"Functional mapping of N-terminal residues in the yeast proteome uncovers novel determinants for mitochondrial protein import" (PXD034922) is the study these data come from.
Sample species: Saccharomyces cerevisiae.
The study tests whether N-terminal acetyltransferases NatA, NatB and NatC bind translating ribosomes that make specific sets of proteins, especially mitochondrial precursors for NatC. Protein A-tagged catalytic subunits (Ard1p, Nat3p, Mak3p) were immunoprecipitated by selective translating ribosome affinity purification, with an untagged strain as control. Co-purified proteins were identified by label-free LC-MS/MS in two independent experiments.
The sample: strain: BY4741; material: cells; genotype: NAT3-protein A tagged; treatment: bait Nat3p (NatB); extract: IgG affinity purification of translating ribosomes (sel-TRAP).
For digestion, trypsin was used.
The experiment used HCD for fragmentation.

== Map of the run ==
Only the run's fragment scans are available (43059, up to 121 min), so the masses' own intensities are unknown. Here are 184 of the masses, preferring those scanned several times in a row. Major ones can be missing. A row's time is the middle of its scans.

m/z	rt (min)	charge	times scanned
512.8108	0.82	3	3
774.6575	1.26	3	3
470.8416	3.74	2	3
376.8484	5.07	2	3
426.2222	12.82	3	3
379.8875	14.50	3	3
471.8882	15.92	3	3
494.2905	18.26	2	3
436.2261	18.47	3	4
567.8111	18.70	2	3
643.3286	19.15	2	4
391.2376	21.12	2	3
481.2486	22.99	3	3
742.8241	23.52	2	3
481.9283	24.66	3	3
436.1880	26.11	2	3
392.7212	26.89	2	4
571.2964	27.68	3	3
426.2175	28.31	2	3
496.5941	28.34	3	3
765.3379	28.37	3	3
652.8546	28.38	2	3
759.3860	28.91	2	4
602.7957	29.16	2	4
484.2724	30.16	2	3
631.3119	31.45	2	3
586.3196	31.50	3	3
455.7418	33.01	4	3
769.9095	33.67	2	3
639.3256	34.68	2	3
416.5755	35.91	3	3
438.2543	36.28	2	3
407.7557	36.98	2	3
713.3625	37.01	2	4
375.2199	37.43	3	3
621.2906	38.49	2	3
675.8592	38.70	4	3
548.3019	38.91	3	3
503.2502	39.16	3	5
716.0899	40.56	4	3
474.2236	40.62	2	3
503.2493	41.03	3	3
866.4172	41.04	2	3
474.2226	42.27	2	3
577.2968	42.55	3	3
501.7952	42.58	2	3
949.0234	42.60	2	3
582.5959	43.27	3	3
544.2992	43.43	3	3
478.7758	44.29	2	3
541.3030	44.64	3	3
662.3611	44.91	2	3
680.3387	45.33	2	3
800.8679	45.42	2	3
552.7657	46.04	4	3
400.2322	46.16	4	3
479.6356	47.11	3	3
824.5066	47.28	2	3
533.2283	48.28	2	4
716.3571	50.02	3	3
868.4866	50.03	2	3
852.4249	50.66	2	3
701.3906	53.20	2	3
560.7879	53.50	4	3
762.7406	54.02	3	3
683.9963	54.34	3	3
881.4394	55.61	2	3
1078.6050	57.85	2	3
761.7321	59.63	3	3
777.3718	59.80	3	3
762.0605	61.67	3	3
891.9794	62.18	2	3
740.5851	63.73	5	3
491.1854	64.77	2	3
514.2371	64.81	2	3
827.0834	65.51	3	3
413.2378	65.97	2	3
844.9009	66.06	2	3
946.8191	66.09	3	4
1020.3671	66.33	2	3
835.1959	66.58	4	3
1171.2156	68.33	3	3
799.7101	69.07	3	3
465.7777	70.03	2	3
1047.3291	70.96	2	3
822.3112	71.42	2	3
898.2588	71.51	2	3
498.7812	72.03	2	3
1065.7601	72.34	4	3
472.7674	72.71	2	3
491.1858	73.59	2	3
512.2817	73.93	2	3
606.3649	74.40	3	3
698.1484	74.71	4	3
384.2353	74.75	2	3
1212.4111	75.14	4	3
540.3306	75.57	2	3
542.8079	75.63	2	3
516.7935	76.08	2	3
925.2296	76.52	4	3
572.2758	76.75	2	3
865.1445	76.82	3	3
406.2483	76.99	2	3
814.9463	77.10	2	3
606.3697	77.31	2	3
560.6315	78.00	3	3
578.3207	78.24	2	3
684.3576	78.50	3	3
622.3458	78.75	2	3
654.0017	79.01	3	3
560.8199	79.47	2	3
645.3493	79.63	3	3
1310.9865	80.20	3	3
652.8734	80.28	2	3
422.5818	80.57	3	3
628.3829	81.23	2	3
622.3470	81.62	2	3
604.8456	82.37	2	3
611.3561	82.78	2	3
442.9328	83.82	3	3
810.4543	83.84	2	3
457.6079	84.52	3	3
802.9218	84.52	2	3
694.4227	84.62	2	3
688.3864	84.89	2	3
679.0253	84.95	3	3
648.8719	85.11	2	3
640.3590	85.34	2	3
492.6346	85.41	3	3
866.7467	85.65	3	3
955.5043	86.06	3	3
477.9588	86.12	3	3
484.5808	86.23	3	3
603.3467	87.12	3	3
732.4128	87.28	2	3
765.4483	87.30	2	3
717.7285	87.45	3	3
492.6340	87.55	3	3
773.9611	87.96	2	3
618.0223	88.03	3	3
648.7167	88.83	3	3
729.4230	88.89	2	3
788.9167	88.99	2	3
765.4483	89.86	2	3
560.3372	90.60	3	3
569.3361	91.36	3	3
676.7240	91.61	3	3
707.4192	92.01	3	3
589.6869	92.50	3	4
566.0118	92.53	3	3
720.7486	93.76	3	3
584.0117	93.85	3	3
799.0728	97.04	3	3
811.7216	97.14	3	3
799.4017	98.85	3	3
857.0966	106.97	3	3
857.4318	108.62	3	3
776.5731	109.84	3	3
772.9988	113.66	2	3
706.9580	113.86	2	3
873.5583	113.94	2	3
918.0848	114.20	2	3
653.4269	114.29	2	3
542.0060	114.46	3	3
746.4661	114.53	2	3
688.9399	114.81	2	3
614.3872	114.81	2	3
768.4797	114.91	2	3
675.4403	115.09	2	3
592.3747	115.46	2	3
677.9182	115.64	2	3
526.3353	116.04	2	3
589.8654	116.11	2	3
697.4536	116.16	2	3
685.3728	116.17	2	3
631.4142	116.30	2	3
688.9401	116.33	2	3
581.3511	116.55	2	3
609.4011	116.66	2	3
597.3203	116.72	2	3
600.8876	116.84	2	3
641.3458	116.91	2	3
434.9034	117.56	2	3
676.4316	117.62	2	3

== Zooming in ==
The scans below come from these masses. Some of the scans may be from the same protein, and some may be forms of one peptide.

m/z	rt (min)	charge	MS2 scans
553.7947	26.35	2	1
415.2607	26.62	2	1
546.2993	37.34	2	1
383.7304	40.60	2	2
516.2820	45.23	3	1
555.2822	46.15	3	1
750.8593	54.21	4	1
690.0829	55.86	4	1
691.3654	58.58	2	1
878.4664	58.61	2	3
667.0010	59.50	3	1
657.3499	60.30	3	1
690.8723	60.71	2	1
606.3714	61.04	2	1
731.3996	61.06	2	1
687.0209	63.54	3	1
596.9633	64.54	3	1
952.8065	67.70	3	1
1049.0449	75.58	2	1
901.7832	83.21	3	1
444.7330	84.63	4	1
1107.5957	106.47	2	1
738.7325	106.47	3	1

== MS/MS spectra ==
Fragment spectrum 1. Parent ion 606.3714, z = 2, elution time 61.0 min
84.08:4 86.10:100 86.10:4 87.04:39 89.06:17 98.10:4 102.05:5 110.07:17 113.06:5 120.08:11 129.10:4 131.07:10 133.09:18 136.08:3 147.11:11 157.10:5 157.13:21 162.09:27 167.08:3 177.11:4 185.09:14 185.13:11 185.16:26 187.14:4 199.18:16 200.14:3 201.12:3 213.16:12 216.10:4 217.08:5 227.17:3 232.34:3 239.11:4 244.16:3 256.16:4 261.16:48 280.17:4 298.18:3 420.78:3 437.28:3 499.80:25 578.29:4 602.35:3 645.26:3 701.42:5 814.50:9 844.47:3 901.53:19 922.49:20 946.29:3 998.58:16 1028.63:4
Suggested sequence: not identified

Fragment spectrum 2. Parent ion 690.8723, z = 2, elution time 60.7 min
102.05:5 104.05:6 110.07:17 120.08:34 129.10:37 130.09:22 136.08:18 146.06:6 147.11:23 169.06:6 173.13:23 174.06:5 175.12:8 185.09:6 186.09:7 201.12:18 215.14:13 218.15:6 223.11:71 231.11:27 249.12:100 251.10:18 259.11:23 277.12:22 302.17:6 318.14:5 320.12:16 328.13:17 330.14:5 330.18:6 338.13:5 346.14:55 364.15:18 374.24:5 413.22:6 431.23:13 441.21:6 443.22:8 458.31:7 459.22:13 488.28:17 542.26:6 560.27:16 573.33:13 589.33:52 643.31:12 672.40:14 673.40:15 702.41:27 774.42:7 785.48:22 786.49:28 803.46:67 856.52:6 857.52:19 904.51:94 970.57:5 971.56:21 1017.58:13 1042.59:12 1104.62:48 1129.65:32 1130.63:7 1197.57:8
Suggested sequence: EFSLTTLTNNIK [near certain, 99%]
From: Proteasome-interacting protein CIC1 (CIC1, P38779)
Annotation: {"a2": 249.12, "y8": 904.51, "y7": 803.46, "b3-H2O": 346.14, "y5": 589.33, "y10": 1104.62, "y1-H2O": 129.10, "imm. F": 120.08, "y6": 702.41, "internal SL-CO": 173.13, "b2-H2O": 259.11, "y1": 147.11, "y1-NH3": 130.09, "b2": 277.12, "b3": 364.15, "internal SL": 201.12, "y4": 488.28, "b5-H2O": 560.27, "internal LT": 215.14, "y9": 1017.58, "b4-H2O": 459.22, "internal LTNN": 443.22, "internal SLT": 302.17, "internal TNN": 330.14, "y3": 374.24, "a1": 102.05}

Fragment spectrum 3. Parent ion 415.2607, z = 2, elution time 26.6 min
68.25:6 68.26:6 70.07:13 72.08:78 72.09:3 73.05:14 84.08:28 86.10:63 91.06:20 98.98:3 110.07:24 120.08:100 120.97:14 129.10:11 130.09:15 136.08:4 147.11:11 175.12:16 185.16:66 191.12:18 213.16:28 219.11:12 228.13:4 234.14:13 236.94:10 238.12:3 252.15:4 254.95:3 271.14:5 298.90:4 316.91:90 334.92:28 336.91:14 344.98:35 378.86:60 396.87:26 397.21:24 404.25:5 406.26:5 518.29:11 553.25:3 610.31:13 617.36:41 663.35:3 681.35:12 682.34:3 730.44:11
Suggested sequence: VLVNGLSK [near certain, 99%]
From: Tricalbin-1 (TCB1, Q12466)
Annotation: {"imm. V": 72.08, "a2": 185.16, "imm. L/I": 86.10, "y6": 617.36, "imm. K-NH3": 84.08, "b2": 213.16, "y1-NH3": 130.09, "y2": 234.14, "y7": 730.44, "y1": 147.11, "y5": 518.29, "y1-H2O": 129.10, "internal VNG": 271.14, "y4": 404.25}

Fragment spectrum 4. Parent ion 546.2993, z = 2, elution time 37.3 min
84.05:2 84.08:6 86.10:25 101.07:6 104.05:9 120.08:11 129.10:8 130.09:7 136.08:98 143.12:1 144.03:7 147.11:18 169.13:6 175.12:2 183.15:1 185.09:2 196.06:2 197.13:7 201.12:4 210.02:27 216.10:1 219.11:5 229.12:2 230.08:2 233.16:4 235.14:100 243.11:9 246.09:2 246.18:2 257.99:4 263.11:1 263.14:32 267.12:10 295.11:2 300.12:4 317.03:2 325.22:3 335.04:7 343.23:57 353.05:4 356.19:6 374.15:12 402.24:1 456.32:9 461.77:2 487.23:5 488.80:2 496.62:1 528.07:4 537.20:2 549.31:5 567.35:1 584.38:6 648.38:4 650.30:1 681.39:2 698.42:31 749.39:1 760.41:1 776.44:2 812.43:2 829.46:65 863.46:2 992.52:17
Suggested sequence: VYMNQLPVK [near certain, 99%]
From: Proteasome-interacting protein CIC1 (CIC1, P38779)
Annotation: {"a2": 235.14, "imm. Y": 136.08, "y7": 829.46, "y3": 343.23, "b2": 263.14, "y6": 698.42, "imm. L/I": 86.10, "y1": 147.11, "y8": 992.52, "internal MNQ": 374.15, "internal YM-CO": 267.12, "imm. M": 104.05, "internal NQ": 243.11, "y4": 456.32, "y1-H2O": 129.10, "internal PV": 197.13, "y1-NH3": 130.09, "internal PV-CO": 169.13, "internal NQL": 356.19, "imm. K-NH3": 84.08, "y5": 584.38, "imm. Q": 101.07, "internal MNQL": 487.23, "y3-H2O": 325.22, "y2": 246.18, "y7-NH3": 812.43, "internal YM": 295.11, "y6-NH3": 681.39, "imm. Q-NH3": 84.05, "internal MN": 246.09, "y5-NH3": 567.35}

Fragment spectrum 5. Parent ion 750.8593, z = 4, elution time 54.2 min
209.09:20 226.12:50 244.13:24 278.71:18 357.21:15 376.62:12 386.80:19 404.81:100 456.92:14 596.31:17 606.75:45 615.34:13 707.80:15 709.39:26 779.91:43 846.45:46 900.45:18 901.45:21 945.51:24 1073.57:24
Suggested sequence: DKIEETHEDDMVTIDGVQVHLSTFNK [very likely, 90%]
From: Proteasome-interacting protein CIC1 (CIC1, P38779)
Annotation: {"b2-H2O": 226.12, "y7": 846.45, "b10²⁺": 606.75, "y14²⁺": 779.91, "y6": 709.39, "b2": 244.13, "y8": 945.51, "y9": 1073.57, "y5": 596.31, "b3": 357.21, "y11²⁺": 615.34}

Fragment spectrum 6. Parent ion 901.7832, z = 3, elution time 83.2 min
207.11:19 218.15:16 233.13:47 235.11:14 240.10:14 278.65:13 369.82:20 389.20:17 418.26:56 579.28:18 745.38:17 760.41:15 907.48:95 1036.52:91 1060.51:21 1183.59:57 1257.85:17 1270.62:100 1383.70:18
Suggested sequence: TSSILNESIDPYLSFEFNDISIAK [very likely, 90%]
From: Tricalbin-1 (TCB1, Q12466)
Annotation: {"y11": 1270.62, "y8": 907.48, "y9": 1036.52, "y10": 1183.59, "y4": 418.26, "b10": 1060.51, "internal SF-CO": 207.11, "y12": 1383.70, "b4": 389.20, "y2": 218.15, "y7": 760.41, "internal SF": 235.11}

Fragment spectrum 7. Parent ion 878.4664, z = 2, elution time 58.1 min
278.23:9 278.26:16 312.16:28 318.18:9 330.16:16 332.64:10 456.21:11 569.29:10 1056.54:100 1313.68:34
Suggested sequence: DTIISGLPQNINSVER [toss-up, 60%]
From: Uncharacterized protein YOL036W (YOL036W, Q08206), if the peptide is right
Annotation: {"y9": 1056.54, "y12": 1313.68, "b3-H2O": 312.16, "b3": 330.16, "b6-H2O": 569.29}

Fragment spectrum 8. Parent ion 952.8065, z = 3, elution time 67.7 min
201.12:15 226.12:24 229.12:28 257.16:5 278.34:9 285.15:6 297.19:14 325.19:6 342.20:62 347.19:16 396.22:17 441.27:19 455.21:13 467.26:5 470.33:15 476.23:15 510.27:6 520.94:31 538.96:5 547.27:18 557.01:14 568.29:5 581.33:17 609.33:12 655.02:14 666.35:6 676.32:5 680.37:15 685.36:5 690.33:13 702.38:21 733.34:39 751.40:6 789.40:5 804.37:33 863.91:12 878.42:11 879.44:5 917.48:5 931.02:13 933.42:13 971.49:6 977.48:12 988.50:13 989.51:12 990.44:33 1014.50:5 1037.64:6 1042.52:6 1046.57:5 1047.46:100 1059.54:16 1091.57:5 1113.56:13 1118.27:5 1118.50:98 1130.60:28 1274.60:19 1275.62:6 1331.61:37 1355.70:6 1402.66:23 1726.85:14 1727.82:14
Suggested sequence: DLLVNFSAGAAAPAGVAGGVAGGEAGEAEAEK [near certain, 99%]
From: Large ribosomal subunit protein P1A (RPP1A, P05318)
Annotation: {"y11": 1047.46, "y12": 1118.50, "b3": 342.20, "y7": 733.34, "y15": 1331.61, "y8": 804.37, "y10": 990.44, "b2": 229.12, "b12": 1130.60, "internal PAG": 226.12, "y16": 1402.66, "b6": 702.38, "b4": 441.27, "y14": 1274.60, "y5": 547.27, "internal PAGVA": 396.22, "b11": 1059.54, "y3": 347.19, "a2": 201.12, "y4": 476.23, "y20": 1726.85, "y9": 933.42, "b12-NH3": 1113.56, "b10": 988.50, "y20²⁺": 863.91, "b10-NH3": 971.49, "internal PAGV": 325.19, "internal GVAG": 285.15, "b11-NH3": 1042.52, "b15": 1355.70, "b6-NH3": 685.36, "b7": 789.40, "b9": 917.48, "y6": 676.32}

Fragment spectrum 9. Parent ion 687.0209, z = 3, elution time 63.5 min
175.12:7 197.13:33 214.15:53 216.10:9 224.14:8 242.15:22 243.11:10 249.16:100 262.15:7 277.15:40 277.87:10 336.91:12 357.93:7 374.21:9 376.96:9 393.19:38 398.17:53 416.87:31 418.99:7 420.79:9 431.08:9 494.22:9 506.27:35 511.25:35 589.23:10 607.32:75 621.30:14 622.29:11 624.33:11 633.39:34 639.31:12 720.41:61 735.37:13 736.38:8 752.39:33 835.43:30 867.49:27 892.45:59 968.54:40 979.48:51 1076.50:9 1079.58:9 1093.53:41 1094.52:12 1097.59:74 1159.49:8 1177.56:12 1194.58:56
Suggested sequence: QLPANDLITNSGDLTIMSR [near certain, 99%]
From: Tricalbin-1 (TCB1, Q12466)
Annotation: {"y5": 607.32, "y8": 892.45, "y11": 1194.58, "internal PAND": 398.17, "a2": 214.15, "y9": 979.48, "y10": 1093.53, "y3": 393.19, "internal PANDL": 511.25, "y4": 506.27, "b7": 752.39, "y7": 835.43, "b2": 242.15, "b6-H2O": 621.30, "b7-NH3": 735.37, "y11-NH3": 1177.56, "b6": 639.31, "internal PANDLI": 624.33, "b6-NH3": 622.29, "y10-NH3": 1076.50, "internal TN": 216.10, "b2-H2O": 224.14, "y1": 175.12, "y2": 262.15}

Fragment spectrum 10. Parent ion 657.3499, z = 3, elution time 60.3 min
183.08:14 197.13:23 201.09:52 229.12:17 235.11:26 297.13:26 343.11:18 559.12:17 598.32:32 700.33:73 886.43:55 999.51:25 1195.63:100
Suggested sequence: EALQSFVPVLSVTEGTHR [very likely, 90%]
From: Uncharacterized protein YOL036W (YOL036W, Q08206)
Annotation: {"y11": 1195.63, "y6": 700.33, "y8": 886.43, "b2": 201.09, "y11²⁺": 598.32, "internal SF": 235.11, "y9": 999.51, "internal VP": 197.13, "b2-H2O": 183.08}

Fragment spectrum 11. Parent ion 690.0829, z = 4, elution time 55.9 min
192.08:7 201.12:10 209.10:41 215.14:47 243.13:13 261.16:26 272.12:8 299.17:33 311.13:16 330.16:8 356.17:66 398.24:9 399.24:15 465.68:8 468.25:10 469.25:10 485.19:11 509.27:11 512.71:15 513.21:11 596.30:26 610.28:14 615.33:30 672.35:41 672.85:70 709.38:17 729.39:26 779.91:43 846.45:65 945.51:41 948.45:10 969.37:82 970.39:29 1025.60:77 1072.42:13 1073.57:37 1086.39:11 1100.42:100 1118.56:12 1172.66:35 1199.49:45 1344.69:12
Relative to scan 5, this peptide measures about 243.11 Da lighter. Shared peaks include scan 5's y5, y6, y7, y8, y9, y11²⁺ and y14²⁺. Shifted by that mass, divided by the ion's charge: scan 5's b10²⁺ to 485.19 (b8²⁺ here).
Suggested sequence: IEETHEDDMVTIDGVQVHLSTFNK [near certain, 99%]
From: Proteasome-interacting protein CIC1 (CIC1, P38779)
Annotation: {"b9": 1100.42, "b8": 969.37, "y12²⁺": 672.85, "y7": 846.45, "a2": 215.14, "b10": 1199.49, "y14²⁺": 779.91, "y8": 945.51, "y9": 1073.57, "y11²⁺": 615.33, "y5": 596.30, "y13²⁺": 729.39, "y2": 261.16, "y6": 709.38, "b5": 610.28, "a9": 1072.42, "b2": 243.13, "y12": 1344.69, "b8²⁺": 485.19, "y4": 509.27, "internal VT": 201.12, "internal DGV": 272.12}

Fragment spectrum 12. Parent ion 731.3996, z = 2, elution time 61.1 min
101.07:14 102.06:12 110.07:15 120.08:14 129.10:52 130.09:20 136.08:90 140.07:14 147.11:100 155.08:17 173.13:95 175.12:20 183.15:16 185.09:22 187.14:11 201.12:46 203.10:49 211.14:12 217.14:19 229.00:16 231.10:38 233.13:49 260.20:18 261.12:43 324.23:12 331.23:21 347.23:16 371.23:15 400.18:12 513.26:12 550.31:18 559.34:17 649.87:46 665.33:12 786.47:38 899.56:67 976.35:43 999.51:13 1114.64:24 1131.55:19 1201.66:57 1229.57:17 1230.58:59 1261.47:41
Suggested sequence: YPSSQINLLDAIK [near certain, 99%]
From: Anaphase-promoting complex subunit 4 (APC4, Q04601)
Annotation: {"y1": 147.11, "imm. Y": 136.08, "y8": 899.56, "y11": 1201.66, "y1-H2O": 129.10, "a2": 233.13, "y12²⁺": 649.87, "b2": 261.12, "y7": 786.47, "y10": 1114.64, "internal PS": 185.09, "y3": 331.23, "y1-NH3": 130.09, "b10": 1131.55, "y2": 260.20, "y5": 559.34, "imm. Q": 101.07, "b9-NH3": 999.51, "internal PSSQ": 400.18, "internal PSSQI": 513.26}

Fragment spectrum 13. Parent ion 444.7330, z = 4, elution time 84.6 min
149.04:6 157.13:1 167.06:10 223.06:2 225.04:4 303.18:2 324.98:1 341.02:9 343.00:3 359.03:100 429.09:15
Suggested sequence: no peptide assigned

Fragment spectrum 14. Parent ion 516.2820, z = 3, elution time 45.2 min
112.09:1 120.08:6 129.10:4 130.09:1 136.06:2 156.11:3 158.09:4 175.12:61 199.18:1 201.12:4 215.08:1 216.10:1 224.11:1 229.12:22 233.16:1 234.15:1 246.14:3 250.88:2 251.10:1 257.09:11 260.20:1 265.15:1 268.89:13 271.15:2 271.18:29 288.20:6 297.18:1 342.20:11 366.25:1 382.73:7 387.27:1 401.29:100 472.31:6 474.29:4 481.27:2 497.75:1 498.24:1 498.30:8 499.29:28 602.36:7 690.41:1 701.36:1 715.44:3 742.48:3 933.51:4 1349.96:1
Suggested sequence: IKNEESMLSQVLR [near certain, 99%]
From: ISWI chromatin-remodeling complex ATPase ISW1 (ISW1, P38144)
Annotation: {"y1": 175.12, "y2-NH3": 271.18, "y4-NH3": 498.30, "y5": 602.36, "y2": 288.20, "y1-NH3": 158.09, "y8": 933.51, "y6": 715.44, "y3": 387.27, "b6": 701.36, "imm. R-NH3": 112.09}

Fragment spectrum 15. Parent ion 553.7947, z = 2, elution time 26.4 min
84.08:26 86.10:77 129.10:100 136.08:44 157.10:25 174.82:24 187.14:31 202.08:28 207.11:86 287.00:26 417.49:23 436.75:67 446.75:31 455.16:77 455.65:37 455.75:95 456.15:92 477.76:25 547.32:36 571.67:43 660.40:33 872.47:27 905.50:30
Suggested sequence: SNSSALASTLR [likely, 65%]
From: Uncharacterized protein YOL036W (YOL036W, Q08206), if the peptide is right
Annotation: {"imm. L/I": 86.10, "y5": 547.32, "y6": 660.40, "y9": 905.50, "b2": 202.08}

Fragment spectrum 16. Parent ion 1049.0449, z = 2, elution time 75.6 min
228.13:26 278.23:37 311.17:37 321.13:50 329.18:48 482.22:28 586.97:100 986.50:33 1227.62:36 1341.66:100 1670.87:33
Suggested sequence: LNTVTNLNEIDFTNIFTK [toss-up, 60%]
From: Iron-regulated transcriptional activator AFT1 (AFT1, P22149), if the peptide is right
Annotation: {"y11": 1341.66, "b3": 329.18, "b3-H2O": 311.17, "b11": 1227.62, "b2": 228.13}

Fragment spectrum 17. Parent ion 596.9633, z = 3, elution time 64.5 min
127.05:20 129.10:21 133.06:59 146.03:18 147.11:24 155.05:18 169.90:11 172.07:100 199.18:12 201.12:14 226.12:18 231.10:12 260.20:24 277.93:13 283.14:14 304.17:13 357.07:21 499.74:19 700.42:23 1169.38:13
Suggested sequence: not identified

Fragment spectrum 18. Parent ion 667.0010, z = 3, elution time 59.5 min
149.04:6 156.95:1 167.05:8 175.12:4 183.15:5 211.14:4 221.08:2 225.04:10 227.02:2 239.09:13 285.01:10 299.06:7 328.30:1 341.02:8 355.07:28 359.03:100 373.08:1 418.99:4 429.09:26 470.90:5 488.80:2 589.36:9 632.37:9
Suggested sequence: not identified

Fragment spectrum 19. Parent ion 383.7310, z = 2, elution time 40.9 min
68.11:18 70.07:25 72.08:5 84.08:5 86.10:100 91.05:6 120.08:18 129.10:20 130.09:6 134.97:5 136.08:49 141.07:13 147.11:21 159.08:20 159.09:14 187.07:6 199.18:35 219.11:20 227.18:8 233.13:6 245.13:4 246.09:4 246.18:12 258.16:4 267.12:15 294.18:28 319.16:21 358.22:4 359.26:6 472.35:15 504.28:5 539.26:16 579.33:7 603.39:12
Suggested sequence: not identified

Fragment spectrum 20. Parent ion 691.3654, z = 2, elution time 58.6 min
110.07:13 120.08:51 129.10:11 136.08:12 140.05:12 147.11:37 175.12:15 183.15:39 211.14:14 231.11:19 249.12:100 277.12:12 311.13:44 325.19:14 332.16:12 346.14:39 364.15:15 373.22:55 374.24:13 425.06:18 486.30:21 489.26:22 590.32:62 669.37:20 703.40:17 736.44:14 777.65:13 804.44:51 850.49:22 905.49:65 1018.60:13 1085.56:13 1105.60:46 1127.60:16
Against scan 2, the neutral mass is about 0.99 Da heavier. Shared peaks include that scan's b2, b3, y1 and y3. Moved by the same mass: scan 2's y4 to 489.26, y5 to 590.32, y6 to 703.40, y7 to 804.44, y8 to 905.49.
Suggested sequence: EFSLTTLTN(deam)NIK [very likely, 95%]
From: Proteasome-interacting protein CIC1 (CIC1, P38779)
Annotation: {"a2": 249.12, "y8": 905.49, "y5": 590.32, "y7": 804.44, "imm. F": 120.08, "y10": 1105.60, "b3-H2O": 346.14, "y1": 147.11, "y4": 489.26, "y6": 703.40, "b3": 364.15, "y9": 1018.60, "y3": 374.24, "b2": 277.12, "y1-H2O": 129.10}

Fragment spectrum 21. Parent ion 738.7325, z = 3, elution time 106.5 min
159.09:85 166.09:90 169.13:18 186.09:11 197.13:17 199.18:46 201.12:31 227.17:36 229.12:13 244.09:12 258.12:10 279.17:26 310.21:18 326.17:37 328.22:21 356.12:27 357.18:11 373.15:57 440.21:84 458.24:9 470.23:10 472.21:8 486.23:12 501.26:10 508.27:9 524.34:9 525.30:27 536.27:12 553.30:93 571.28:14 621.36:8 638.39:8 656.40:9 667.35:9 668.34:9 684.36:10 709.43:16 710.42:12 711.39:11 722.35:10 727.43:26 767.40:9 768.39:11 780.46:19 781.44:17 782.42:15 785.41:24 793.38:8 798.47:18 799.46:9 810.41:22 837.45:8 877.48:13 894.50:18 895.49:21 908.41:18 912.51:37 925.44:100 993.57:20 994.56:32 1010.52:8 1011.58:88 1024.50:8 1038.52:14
Suggested sequence: LLTLTNAANVPVENIWADIF [very likely, 90%]
From: Large ribosomal subunit protein P1A (RPP1A, P05318)
Annotation: {"internal PVENI": 553.30, "y1": 166.09, "b10": 1011.58, "imm. W": 159.09, "internal PVEN": 440.21, "internal WAD": 373.15, "a2": 199.18, "internal PVE": 326.17, "b9": 912.51, "b2": 227.17, "b10-NH3": 994.56, "internal VE-CO": 201.12, "y2": 279.17, "b7": 727.43, "b3": 328.22, "b9-NH3": 895.49, "b10-H2O": 993.57, "b8-H2O": 780.46, "b9-H2O": 894.50, "internal VP-CO": 169.13, "b8": 798.47, "b3-H2O": 310.21, "b8-NH3": 781.44, "internal VP": 197.13, "b7-H2O": 709.43, "internal VE": 229.12, "internal IWAD": 486.23, "internal EN": 244.09, "internal NA": 186.09, "internal ENI": 357.18, "internal WA": 258.12, "b6": 656.40, "b5-H2O": 524.34, "b6-H2O": 638.39}

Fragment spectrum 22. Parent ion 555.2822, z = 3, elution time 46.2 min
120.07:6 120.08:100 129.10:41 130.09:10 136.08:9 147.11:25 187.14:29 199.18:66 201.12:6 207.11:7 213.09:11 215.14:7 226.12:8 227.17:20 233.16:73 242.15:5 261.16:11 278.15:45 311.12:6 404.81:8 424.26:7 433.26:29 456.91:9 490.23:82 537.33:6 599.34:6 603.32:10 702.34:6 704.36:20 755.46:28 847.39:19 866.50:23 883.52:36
Suggested sequence: FIDNKDNITIPDMK [near certain, 99%]
From: Nonsense-mediated mRNA decay protein 3 (UPF3, P48412)
Annotation: {"imm. F": 120.08, "b4": 490.23, "a2": 233.16, "y2": 278.15, "y1-H2O": 129.10, "internal IT-CO": 187.14, "y1": 147.11, "y6": 704.36, "b7": 847.39, "internal PD": 213.09, "b2": 261.16, "y5": 603.32, "y1-NH3": 130.09, "internal IT": 215.14, "y12²⁺": 702.34}

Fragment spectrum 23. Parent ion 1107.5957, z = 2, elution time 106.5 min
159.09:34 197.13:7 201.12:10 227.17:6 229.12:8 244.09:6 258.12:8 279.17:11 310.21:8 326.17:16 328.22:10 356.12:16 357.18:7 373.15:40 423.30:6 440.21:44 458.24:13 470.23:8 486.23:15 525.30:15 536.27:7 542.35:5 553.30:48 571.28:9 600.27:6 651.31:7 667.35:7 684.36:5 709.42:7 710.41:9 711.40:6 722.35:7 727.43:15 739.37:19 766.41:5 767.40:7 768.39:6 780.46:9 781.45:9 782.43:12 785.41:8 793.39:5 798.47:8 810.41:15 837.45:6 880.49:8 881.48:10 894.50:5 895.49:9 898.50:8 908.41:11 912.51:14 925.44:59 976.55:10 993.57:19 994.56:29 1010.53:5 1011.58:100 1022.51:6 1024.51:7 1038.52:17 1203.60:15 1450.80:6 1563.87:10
The same neutral mass as scan 21, at another charge and at about the same time. Recurring here: scan 21's b2, b3, b7, b8, b9, b10 and y2.
Suggested sequence: LLTLTNAANVPVENIWADIF [near certain, 99%]
From: Large ribosomal subunit protein P1A (RPP1A, P05318)
Annotation: {"b10": 1011.58, "internal PVENI": 553.30, "internal PVEN": 440.21, "internal WAD": 373.15, "imm. W": 159.09, "b10-NH3": 994.56, "internal PVENIW": 739.37, "b10-H2O": 993.57, "internal PVE": 326.17, "y10": 1203.60, "internal IWAD": 486.23, "b7": 727.43, "b9": 912.51, "y2": 279.17, "b3": 328.22, "b15": 1563.87, "b9-NH3": 895.49, "b8-NH3": 781.45, "b7-NH3": 710.41, "b8-H2O": 780.46, "b8": 798.47, "b3-H2O": 310.21, "internal ENI": 357.18, "b7-H2O": 709.42, "y5": 651.31, "b2": 227.17, "b4-H2O": 423.30, "b14": 1450.80, "b9-H2O": 894.50, "b5": 542.35}

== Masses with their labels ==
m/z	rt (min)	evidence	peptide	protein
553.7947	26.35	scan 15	SNSSALASTLR (uncertain)	YOL036W, if the peptide is right
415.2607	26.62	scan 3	VLVNGLSK	TCB1
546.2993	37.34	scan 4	VYMNQLPVK	CIC1
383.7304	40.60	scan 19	no label	-
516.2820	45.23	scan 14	IKNEESMLSQVLR	ISW1
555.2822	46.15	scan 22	FIDNKDNITIPDMK	UPF3
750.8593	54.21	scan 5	DKIEETHEDDMVTIDGVQVHLSTFNK	CIC1
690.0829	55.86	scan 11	IEETHEDDMVTIDGVQVHLSTFNK	CIC1
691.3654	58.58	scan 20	EFSLTTLTN(deam)NIK	CIC1
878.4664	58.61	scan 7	DTIISGLPQNINSVER (uncertain)	YOL036W, if the peptide is right
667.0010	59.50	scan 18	no label	-
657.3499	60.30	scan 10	EALQSFVPVLSVTEGTHR	YOL036W
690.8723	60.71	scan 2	EFSLTTLTNNIK	CIC1
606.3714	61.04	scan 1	no label	-
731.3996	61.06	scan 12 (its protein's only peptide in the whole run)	YPSSQINLLDAIK	APC4 (rests on one peptide)
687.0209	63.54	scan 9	QLPANDLITNSGDLTIMSR	TCB1
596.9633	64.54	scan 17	no label	-
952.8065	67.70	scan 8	DLLVNFSAGAAAPAGVAGGVAGGEAGEAEAEK	RPP1A
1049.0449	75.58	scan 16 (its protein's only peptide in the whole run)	LNTVTNLNEIDFTNIFTK (uncertain)	AFT1, if the peptide is right (rests on one peptide)
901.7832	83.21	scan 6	TSSILNESIDPYLSFEFNDISIAK	TCB1
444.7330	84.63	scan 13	no label	-
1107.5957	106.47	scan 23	LLTLTNAANVPVENIWADIF	RPP1A
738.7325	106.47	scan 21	LLTLTNAANVPVENIWADIF	RPP1A

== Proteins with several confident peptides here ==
- Scans 2, 4, 5, 11 and 20: 4 peptides of Proteasome-interacting protein CIC1 (CIC1, P38779). These scans cover residues 216-227, 229-237 and 306-331 of its 376 residues.
- Scans 3, 6 and 9: 3 peptides of Tricalbin-1 (TCB1, Q12466). These scans cover residues 401-424, 685-692 and 981-999 of its 1186 residues.
- Scans 8, 21 and 23: 2 peptides of Large ribosomal subunit protein P1A (RPP1A, P05318). These scans cover residues 26-45 and 56-87 of its 106 residues.